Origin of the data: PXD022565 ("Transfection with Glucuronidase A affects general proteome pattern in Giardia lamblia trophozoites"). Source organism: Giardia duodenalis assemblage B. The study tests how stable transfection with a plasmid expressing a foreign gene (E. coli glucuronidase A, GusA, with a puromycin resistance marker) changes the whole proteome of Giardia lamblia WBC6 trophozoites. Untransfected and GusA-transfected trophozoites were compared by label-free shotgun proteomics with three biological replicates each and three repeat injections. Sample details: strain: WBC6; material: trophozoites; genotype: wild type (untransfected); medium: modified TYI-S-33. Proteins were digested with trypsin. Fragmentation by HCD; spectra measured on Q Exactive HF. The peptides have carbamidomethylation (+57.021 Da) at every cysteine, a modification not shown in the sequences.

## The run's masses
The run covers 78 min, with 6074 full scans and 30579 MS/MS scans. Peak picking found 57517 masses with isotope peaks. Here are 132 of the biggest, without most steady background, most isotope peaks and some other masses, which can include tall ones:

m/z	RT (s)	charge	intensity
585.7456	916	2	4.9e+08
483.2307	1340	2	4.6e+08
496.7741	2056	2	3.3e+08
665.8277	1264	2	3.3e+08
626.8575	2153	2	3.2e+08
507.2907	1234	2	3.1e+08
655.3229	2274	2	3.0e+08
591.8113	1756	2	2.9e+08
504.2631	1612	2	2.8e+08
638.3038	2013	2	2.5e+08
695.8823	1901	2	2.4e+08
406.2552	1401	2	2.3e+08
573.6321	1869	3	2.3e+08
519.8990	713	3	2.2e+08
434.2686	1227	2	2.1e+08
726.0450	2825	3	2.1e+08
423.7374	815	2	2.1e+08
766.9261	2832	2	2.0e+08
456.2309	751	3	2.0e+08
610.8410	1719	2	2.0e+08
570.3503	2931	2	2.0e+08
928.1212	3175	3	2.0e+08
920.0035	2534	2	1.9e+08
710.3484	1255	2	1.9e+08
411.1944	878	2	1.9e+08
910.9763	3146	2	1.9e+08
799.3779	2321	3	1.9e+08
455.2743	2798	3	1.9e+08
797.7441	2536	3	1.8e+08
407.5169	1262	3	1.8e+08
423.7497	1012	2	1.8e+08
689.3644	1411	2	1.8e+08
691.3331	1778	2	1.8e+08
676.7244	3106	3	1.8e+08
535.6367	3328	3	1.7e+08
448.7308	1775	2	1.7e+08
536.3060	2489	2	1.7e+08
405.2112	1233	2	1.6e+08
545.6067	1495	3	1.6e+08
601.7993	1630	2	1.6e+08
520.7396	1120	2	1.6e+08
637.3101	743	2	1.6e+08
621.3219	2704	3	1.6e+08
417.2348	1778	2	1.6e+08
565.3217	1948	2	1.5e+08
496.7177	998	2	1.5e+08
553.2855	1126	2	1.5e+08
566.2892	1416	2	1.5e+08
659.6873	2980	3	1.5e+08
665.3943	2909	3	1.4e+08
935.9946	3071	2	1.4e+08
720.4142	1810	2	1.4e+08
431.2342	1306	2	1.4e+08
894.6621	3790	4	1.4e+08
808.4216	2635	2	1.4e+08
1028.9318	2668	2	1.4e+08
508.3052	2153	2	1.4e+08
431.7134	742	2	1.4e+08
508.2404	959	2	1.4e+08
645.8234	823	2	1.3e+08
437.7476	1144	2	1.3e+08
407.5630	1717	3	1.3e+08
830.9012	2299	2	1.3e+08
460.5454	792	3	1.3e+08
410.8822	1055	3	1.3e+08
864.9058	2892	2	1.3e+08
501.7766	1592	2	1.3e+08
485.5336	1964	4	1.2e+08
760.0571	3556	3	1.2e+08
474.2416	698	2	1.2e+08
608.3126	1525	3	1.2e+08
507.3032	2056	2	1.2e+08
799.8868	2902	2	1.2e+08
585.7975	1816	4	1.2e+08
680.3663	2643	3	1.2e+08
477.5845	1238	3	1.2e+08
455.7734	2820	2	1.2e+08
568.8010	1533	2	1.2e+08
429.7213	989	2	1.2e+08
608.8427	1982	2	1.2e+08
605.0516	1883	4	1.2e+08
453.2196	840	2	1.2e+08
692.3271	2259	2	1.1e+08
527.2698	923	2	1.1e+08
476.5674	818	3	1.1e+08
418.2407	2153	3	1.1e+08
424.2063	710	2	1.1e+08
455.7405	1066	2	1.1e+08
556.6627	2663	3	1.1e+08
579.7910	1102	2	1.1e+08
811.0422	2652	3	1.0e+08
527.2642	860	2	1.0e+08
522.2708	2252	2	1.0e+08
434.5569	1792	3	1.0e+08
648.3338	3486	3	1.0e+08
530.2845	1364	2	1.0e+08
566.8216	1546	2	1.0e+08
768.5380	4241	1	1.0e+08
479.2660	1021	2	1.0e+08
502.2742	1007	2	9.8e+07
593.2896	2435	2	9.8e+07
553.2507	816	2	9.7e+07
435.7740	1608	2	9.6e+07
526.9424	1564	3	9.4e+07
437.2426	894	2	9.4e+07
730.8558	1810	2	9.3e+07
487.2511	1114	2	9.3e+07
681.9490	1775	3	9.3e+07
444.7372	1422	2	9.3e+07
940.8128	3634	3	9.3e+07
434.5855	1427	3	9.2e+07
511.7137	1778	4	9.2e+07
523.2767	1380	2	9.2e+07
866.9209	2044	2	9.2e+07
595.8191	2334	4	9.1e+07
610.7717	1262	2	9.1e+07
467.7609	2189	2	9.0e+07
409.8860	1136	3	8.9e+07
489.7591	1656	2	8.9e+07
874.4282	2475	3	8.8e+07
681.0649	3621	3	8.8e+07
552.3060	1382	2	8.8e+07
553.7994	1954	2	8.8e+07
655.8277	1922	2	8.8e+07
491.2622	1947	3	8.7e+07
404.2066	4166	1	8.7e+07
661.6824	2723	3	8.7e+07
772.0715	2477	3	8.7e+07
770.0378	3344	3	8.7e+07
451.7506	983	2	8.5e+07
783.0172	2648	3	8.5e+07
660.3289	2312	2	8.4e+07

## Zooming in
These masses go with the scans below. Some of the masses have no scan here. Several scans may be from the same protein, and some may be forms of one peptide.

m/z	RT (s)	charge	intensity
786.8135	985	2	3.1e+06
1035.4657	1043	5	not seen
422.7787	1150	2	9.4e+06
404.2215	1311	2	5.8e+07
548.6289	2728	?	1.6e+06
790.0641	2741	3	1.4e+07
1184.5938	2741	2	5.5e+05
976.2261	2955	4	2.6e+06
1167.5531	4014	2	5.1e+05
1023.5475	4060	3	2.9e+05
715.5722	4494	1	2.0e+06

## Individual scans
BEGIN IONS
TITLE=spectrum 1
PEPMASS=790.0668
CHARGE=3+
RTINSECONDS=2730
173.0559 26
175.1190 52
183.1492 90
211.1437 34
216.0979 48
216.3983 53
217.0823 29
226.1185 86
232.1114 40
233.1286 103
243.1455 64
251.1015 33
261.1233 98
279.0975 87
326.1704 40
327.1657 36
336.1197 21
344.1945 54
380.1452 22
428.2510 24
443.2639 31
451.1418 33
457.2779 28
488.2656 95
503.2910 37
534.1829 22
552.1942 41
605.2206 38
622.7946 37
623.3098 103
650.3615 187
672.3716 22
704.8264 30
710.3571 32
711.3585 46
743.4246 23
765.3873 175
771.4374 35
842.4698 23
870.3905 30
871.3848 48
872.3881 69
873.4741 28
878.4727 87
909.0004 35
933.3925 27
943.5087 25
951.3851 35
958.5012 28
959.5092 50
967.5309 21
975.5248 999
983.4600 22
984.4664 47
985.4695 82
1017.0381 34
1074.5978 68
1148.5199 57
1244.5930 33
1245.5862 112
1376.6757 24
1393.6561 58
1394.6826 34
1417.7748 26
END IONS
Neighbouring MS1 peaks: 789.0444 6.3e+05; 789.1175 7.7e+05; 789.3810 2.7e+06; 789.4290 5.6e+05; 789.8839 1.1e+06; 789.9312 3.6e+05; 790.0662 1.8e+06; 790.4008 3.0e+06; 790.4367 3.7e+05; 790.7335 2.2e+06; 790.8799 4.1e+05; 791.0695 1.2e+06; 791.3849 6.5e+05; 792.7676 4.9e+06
Matched peaks: 175.1190 y1, 503.2910 y4, 650.3615 y5, 765.3873 y6, 878.4727 y7, 975.5248 y8, 488.2656 y8^2+, 1074.5978 y9, 1417.7748 y12, 873.4741 y15^2+, 909.0004 y16^2+, 959.5092 y17^2+, 1017.0381 y18^2+, 173.0559 b2, 336.1197 b3, 451.1418 b4, 552.1942 b5, 1393.6561 b13, 243.1455 y4-H2O^2+, 958.5012 y8-NH3, 534.1829 b5-H2O, 605.2206 b6-H2O, 933.3925 b9-H2O, 183.1492 internal-PL-CO, 211.1437 internal-PL, 216.0979 internal-SQ, 217.0823 internal-DT, 251.1015 internal-DY-CO, 279.0975 internal-DY, 326.1704 internal-PLD, 344.1945 internal-TNK, 380.1452 internal-YDT, 443.2639 internal-TNKV, 457.2779 internal-LTNK
Rank 1: GDYDTASQLTNKVPLDFTNLR - 99%

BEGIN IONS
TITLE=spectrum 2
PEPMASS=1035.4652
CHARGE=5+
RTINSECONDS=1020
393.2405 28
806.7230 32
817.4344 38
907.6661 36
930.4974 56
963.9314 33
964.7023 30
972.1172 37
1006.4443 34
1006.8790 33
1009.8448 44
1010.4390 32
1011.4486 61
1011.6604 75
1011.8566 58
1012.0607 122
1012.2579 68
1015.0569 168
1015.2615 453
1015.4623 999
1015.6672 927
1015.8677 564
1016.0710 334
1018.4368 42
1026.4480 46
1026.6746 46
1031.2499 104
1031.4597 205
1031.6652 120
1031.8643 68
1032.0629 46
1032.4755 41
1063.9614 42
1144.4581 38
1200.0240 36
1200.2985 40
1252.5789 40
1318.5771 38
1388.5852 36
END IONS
Matched peaks: none made
Rank 1: unassigned

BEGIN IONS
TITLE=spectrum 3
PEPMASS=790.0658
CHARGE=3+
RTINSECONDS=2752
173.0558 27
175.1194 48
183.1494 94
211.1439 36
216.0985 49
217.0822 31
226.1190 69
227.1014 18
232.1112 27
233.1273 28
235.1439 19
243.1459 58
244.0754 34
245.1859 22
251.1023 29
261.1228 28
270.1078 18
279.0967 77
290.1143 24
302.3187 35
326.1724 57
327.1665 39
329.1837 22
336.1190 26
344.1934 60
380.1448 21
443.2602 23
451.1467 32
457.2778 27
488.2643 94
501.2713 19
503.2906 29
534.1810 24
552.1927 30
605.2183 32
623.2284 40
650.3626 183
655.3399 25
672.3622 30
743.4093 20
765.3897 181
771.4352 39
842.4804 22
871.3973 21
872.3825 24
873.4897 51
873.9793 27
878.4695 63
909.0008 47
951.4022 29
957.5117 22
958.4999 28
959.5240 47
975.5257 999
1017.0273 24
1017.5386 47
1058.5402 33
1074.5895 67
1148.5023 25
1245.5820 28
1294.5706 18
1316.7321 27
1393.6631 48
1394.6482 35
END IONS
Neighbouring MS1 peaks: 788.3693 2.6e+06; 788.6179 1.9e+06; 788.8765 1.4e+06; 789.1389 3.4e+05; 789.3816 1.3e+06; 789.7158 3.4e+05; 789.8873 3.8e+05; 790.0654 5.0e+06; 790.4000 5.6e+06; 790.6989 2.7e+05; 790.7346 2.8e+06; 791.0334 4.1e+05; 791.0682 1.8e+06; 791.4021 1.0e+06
Same precursor as scan 1 and at about the same time. Shared peaks include that scan's y7, y8, y8^2+, y9, y15^2+, y16^2+, y17^2+ and y18^2+.
Matched peaks: 175.1194 y1, 503.2906 y4, 650.3626 y5, 765.3897 y6, 878.4695 y7, 975.5257 y8, 488.2643 y8^2+, 1074.5895 y9, 1316.7321 y11, 873.4897 y15^2+, 909.0008 y16^2+, 959.5240 y17^2+, 1017.0273 y18^2+, 173.0558 b2, 336.1190 b3, 451.1467 b4, 552.1927 b5, 623.2284 b6, 951.4022 b9, 1294.5706 b12, 1393.6631 b13, 243.1459 y4-H2O^2+, 957.5117 y8-H2O, 958.4999 y8-NH3, 534.1810 b5-H2O, 605.2183 b6-H2O, 1148.5023 b11-H2O, 183.1494 internal-PL-CO, 211.1439 internal-PL, 216.0985 internal-SQ, 217.0822 internal-DT, 251.1023 internal-DY-CO, 279.0967 internal-DY, 326.1724 internal-PLD, 329.1837 internal-SQL, 344.1934 internal-TNK, 380.1448 internal-YDT, 443.2602 internal-TNKV, 457.2778 internal-LTNK
Rank 1: GDYDTASQLTNKVPLDFTNLR - 99%

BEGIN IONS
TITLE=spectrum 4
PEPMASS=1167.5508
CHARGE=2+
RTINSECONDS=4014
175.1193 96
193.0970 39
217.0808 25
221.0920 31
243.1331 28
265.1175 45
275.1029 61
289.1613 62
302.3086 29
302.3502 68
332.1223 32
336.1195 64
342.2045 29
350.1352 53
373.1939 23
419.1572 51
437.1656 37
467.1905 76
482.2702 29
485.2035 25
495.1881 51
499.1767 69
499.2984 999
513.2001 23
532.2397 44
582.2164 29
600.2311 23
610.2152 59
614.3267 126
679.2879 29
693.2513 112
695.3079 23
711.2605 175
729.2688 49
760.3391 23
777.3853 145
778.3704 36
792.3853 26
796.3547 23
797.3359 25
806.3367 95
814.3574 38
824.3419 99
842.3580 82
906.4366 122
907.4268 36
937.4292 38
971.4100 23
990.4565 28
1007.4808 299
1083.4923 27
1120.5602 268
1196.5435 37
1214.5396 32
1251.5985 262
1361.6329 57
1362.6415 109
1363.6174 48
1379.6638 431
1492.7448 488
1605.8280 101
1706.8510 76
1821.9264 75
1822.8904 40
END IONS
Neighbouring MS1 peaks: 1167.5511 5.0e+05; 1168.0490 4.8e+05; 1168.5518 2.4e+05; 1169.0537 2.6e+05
Matched peaks: 175.1193 y1, 289.1613 y2, 499.2984 y4, 614.3267 y5, 777.3853 y6, 906.4366 y7, 1007.4808 y8, 1120.5602 y9, 1251.5985 y10, 1379.6638 y11, 1492.7448 y12, 1605.8280 y13, 1821.9264 y15, 350.1352 b3, 513.2001 b4, 729.2688 b6, 842.3580 b7, 1083.4923 b9, 1214.5396 b10, 482.2702 y4-NH3, 990.4565 y8-NH3, 1361.6329 y11-H2O, 1362.6415 y11-NH3, 275.1029 b2-H2O, 332.1223 b3-H2O, 495.1881 b4-H2O, 610.2152 b5-H2O, 711.2605 b6-H2O, 824.3419 b7-H2O, 937.4292 b8-H2O, 1196.5435 b10-H2O, 265.1175 a2, 485.2035 a4, 814.3574 a7, 193.0970 internal-YG-CO, 217.0808 internal-DT, 221.0920 internal-YG, 336.1195 internal-GYD, 437.1656 internal-GYDT
Rank 1: EYGYDTIIQMLTEYDPINR - 99%

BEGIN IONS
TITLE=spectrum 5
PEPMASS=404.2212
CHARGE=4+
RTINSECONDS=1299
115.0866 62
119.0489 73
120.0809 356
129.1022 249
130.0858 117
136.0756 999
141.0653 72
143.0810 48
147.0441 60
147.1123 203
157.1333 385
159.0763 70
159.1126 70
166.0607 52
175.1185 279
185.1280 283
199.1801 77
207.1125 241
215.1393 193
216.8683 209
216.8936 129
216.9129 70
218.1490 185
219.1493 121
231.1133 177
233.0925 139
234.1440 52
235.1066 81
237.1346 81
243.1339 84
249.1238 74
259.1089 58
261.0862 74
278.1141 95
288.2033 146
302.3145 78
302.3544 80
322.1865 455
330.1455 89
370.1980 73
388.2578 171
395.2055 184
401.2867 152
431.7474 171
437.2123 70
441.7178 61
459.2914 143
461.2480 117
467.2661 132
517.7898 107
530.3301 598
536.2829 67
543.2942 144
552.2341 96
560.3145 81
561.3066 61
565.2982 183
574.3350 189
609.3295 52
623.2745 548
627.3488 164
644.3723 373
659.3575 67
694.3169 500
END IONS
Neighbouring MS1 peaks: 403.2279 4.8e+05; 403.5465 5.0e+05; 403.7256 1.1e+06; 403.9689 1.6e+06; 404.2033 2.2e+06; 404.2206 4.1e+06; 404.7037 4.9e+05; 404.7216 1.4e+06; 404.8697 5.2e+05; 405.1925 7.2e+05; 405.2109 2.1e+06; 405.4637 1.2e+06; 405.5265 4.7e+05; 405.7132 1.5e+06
Matched peaks: 175.1185 y1, 322.1865 y2, 431.7474 y7^2+, 467.2661 y8^2+, 517.7898 y9^2+, 561.3066 y10^2+, 237.1346 b2, 395.2055 b4, 659.3575 y5-NH3, 120.0809 Imm-F
Rank 1: VHGTPSTASVTRPFR as its M+1 isotope - 99%

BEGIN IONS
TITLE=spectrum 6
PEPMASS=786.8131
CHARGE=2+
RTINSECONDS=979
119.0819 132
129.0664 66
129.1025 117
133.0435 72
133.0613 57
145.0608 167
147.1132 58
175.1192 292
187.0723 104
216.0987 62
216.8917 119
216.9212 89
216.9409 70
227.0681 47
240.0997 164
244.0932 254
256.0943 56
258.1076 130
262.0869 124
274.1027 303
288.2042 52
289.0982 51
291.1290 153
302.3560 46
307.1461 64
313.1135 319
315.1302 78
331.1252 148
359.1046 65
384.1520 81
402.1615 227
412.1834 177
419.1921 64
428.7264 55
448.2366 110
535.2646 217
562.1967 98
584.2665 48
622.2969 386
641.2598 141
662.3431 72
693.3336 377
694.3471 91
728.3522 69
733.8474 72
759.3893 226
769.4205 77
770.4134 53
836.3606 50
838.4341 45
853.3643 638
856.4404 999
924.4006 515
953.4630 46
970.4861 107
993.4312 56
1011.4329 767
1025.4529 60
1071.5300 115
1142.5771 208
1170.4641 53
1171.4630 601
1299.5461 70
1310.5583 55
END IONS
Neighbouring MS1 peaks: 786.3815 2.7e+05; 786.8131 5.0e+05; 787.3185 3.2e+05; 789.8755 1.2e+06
Matched peaks: 175.1192 y1, 288.2042 y2, 448.2366 y3, 535.2646 y4, 622.2969 y5, 693.3336 y6, 853.3643 y7, 924.4006 y8, 1011.4329 y9, 1171.4630 y10, 145.0608 b2, 274.1027 b3, 402.1615 b4, 562.1967 b5, 993.4312 y9-H2O, 641.2598 y11-H2O^2+, 256.0943 b3-H2O, 384.1520 b4-H2O, 187.0723 internal-GE, 240.0997 internal-EQ-H2O, 258.1076 internal-EQ, 289.0982 internal-QC, 315.1302 internal-GEQ, 133.0435 Imm-C(cam)
Rank 1: SGEQCSACASSCLR - 99%
Apparently also in the isolation window: DQSVATNPPPSETTK (2+), giving 147.1132 y1, 244.0932 b2, 331.1252 b3, 759.3893 y7, 856.4404 y8, 970.4861 y9, 1071.5300 y10

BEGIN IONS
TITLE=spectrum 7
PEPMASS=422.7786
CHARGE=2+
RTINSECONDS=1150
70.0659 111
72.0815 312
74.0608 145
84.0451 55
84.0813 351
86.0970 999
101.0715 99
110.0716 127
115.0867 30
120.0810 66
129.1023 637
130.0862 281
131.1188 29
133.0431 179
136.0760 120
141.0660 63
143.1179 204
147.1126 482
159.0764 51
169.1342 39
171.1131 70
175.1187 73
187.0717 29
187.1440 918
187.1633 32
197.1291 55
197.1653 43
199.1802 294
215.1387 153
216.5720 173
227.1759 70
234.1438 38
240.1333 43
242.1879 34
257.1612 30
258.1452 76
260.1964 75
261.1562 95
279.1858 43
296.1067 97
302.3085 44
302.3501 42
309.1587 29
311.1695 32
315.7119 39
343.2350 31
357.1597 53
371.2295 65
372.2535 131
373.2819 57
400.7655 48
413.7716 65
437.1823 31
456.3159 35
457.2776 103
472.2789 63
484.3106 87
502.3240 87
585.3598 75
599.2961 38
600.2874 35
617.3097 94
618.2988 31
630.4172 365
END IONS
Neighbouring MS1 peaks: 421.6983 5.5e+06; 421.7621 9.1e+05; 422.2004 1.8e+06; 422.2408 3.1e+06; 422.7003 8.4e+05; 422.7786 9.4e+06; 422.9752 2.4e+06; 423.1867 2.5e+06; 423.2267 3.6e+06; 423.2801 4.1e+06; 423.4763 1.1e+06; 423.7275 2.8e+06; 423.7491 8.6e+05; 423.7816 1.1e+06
Matched peaks: 147.1126 y1, 260.1964 y2, 373.2819 y3, 502.3240 y4, 630.4172 y5, 315.7119 y5^2+, 372.2535 y6^2+, 215.1387 b2, 343.2350 b3, 472.2789 b4, 585.3598 b5, 129.1023 y1-H2O, 130.0862 y1-NH3, 242.1879 y2-H2O, 484.3106 y4-H2O, 197.1291 b2-H2O, 74.0608 a1, 187.1440 a2, 413.7716 parent-H2O^2+, 199.1802 internal-II-CO, 227.1759 internal-II, 240.1333 internal-KE-H2O, 258.1452 internal-KE, 371.2295 internal-LKE, 84.0451 Imm-E-H2O, 84.0813 Imm-K-NH3, 86.0970 Imm-L/I
Rank 1: TLKEIIK - 98%

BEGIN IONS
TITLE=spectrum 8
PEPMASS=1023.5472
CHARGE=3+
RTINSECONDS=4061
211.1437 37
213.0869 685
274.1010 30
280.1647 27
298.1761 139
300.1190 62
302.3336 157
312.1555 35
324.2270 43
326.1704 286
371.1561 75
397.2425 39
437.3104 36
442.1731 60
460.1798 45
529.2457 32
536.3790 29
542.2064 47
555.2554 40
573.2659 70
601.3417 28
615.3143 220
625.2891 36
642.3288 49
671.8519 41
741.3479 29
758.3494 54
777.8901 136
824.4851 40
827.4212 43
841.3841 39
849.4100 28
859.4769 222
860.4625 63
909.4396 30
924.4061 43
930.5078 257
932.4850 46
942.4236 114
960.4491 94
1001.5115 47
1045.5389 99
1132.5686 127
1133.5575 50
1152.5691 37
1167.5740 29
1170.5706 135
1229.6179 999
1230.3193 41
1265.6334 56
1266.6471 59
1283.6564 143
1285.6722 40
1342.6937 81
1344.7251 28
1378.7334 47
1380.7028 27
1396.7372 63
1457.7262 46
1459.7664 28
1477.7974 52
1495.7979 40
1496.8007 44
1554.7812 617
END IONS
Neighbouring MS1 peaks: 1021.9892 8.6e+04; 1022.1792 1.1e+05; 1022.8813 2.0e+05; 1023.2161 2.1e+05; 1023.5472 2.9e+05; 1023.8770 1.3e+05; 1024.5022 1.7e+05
Matched peaks: 859.4769 y7, 930.5078 y8, 1045.5389 y9, 1132.5686 y10, 1229.6179 y11, 615.3143 y11^2+, 1342.6937 y12, 671.8519 y12^2+, 1457.7262 y13, 274.1010 b3, 460.1798 b4, 573.2659 b5, 758.3494 b7, 960.4491 b9, 1170.5706 b11, 1283.6564 b12, 1396.7372 b13, 1495.7979 b14, 442.1731 b4-H2O, 555.2554 b5-H2O, 841.3841 b8-H2O, 942.4236 b9-H2O, 1152.5691 b11-H2O, 1265.6334 b12-H2O, 1266.6471 b12-NH3, 1378.7334 b13-H2O, 1477.7974 b14-H2O, 211.1437 internal-PL, 280.1647 internal-IPS-H2O, 298.1761 internal-IPS, 300.1190 internal-PSD, 324.2270 internal-PLL, 326.1704 internal-DIP, 371.1561 internal-PSDA, 437.3104 internal-PLLL, 536.3790 internal-PLLLV, 1496.8007 b14 isotope
Rank 1: DGTWLGQTTPLLLVP(ox)DIPSDAPLTEIMR as its M+3 isotope - 90%

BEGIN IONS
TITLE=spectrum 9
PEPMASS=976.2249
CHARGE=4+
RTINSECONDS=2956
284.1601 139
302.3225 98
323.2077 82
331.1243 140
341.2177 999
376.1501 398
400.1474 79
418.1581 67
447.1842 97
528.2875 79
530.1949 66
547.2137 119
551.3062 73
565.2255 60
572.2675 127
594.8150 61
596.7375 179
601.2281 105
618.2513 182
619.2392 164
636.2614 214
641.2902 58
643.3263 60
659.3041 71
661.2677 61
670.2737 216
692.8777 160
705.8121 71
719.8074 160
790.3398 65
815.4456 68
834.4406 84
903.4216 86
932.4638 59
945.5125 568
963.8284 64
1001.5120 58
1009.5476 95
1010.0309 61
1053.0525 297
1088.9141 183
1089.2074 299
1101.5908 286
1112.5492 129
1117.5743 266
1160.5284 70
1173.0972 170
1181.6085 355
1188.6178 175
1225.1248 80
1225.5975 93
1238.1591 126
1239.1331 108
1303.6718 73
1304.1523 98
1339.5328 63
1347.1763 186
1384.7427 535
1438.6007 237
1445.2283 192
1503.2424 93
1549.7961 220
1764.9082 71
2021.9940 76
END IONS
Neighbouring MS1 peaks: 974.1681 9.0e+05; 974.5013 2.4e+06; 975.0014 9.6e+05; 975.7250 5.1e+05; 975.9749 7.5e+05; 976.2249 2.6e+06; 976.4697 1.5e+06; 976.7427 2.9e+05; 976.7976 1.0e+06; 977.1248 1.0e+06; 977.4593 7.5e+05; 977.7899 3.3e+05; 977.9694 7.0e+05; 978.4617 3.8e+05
Matched peaks: 341.2177 y3, 815.4456 y14^2+, 945.5125 y16^2+, 1009.5476 y17^2+, 1053.0525 y18^2+, 1117.5743 y19^2+, 1181.6085 y20^2+, 1238.1591 y21^2+, 1303.6718 y22^2+, 1347.1763 y23^2+, 1445.2283 y25^2+, 963.8284 y25^3+, 1112.5492 y29^3+, 331.1243 b3, 418.1581 b4, 565.2255 b5, 636.2614 b6, 323.2077 y3-H2O, 1173.0972 y20-NH3^2+, 400.1474 b4-H2O, 547.2137 b5-H2O, 618.2513 b6-H2O, 619.2392 b6-NH3, 284.1601 internal-PVS, 376.1501 internal-PYD, 447.1842 internal-APYD, 528.2875 internal-PVSMI, 572.2675 internal-PYDPV, 659.3041 internal-PYDPVS
Rank 1: SNESFAPYDPVSMIQESQPYSESLRPYQSLKPPK as its M+2 isotope - 90%

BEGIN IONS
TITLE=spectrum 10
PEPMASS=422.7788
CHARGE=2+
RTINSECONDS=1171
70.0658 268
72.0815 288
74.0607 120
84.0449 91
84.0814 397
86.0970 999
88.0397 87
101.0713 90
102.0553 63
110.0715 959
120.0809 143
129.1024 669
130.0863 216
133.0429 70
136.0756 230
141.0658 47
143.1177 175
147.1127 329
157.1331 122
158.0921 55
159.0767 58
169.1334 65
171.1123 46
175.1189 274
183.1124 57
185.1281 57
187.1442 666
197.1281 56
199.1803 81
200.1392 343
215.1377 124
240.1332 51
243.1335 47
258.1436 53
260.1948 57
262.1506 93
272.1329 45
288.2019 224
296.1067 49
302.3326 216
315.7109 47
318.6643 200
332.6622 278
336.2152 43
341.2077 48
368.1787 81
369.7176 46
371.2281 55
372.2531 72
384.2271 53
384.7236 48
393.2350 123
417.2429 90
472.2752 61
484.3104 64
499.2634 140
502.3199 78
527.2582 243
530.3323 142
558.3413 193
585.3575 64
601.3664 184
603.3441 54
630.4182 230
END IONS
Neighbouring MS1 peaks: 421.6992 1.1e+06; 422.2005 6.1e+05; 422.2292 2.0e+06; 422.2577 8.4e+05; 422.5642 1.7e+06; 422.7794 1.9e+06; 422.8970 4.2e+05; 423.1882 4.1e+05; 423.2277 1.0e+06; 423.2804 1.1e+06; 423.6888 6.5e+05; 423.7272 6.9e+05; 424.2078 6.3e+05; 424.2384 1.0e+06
Same precursor as scan 7 and at about the same time. Shared peaks include scan 7's b4, b5, y1, y2, y4, y5, y5^2+ and y6^2+.
Matched peaks: 147.1127 y1, 260.1948 y2, 502.3199 y4, 630.4182 y5, 315.7109 y5^2+, 372.2531 y6^2+, 215.1377 b2, 472.2752 b4, 585.3575 b5, 129.1024 y1-H2O, 130.0863 y1-NH3, 484.3104 y4-H2O, 197.1281 b2-H2O, 341.2077 b6-NH3^2+, 74.0607 a1, 187.1442 a2, 371.2281 internal-LKE, 84.0449 Imm-E-H2O, 84.0814 Imm-K-NH3, 86.0970 Imm-L/I, 102.0553 Imm-E
Rank 1: TLKEIIK - 98%

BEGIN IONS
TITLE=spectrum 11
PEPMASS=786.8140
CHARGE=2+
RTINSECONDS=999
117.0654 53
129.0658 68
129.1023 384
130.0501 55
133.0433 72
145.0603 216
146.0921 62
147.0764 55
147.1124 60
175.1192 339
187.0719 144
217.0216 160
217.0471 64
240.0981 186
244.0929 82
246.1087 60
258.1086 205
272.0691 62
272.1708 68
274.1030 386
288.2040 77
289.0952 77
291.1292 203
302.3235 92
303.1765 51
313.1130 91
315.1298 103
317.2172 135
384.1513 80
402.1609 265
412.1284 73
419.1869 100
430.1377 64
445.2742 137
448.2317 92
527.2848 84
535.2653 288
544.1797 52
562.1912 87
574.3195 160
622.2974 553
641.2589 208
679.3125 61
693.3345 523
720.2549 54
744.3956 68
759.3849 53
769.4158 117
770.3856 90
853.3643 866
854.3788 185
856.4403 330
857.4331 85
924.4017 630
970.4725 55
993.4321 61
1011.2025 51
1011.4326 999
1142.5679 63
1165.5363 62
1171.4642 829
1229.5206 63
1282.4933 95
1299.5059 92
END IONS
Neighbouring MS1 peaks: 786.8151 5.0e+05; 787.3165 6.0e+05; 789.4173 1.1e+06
Same precursor as scan 6 and at about the same time. Recurring here: scan 6's y3, y4, y5, y6, y7, y8, y9 and y10.
Matched peaks: 175.1192 y1, 288.2040 y2, 448.2317 y3, 535.2653 y4, 622.2974 y5, 693.3345 y6, 853.3643 y7, 924.4017 y8, 1011.4326 y9, 1171.4642 y10, 145.0603 b2, 274.1030 b3, 402.1609 b4, 562.1912 b5, 720.2549 b7, 993.4321 y9-H2O, 1282.4933 y11-NH3, 641.2589 y11-H2O^2+, 384.1513 b4-H2O, 544.1797 b5-H2O, 117.0654 a2, 246.1087 a3, 187.0719 internal-GE, 240.0981 internal-EQ-H2O, 258.1086 internal-EQ, 289.0952 internal-QC, 315.1298 internal-GEQ, 133.0433 Imm-C(cam)
Rank 1: SGEQCSACASSCLR - 99%

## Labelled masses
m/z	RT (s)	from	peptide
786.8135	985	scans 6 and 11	SGEQCSACASSCLR
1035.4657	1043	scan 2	unassigned
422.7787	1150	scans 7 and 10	TLKEIIK
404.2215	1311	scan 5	VHGTPSTASVTRPFR as its M+1 isotope
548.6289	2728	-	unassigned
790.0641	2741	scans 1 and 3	GDYDTASQLTNKVPLDFTNLR
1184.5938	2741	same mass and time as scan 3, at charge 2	GDYDTASQLTNKVPLDFTNLR
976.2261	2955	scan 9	SNESFAPYDPVSMIQESQPYSESLRPYQSLKPPK as its M+2 isotope
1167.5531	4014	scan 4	EYGYDTIIQMLTEYDPINR
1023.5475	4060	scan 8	DGTWLGQTTPLLLVP(ox)DIPSDAPLTEIMR as its M+3 isotope
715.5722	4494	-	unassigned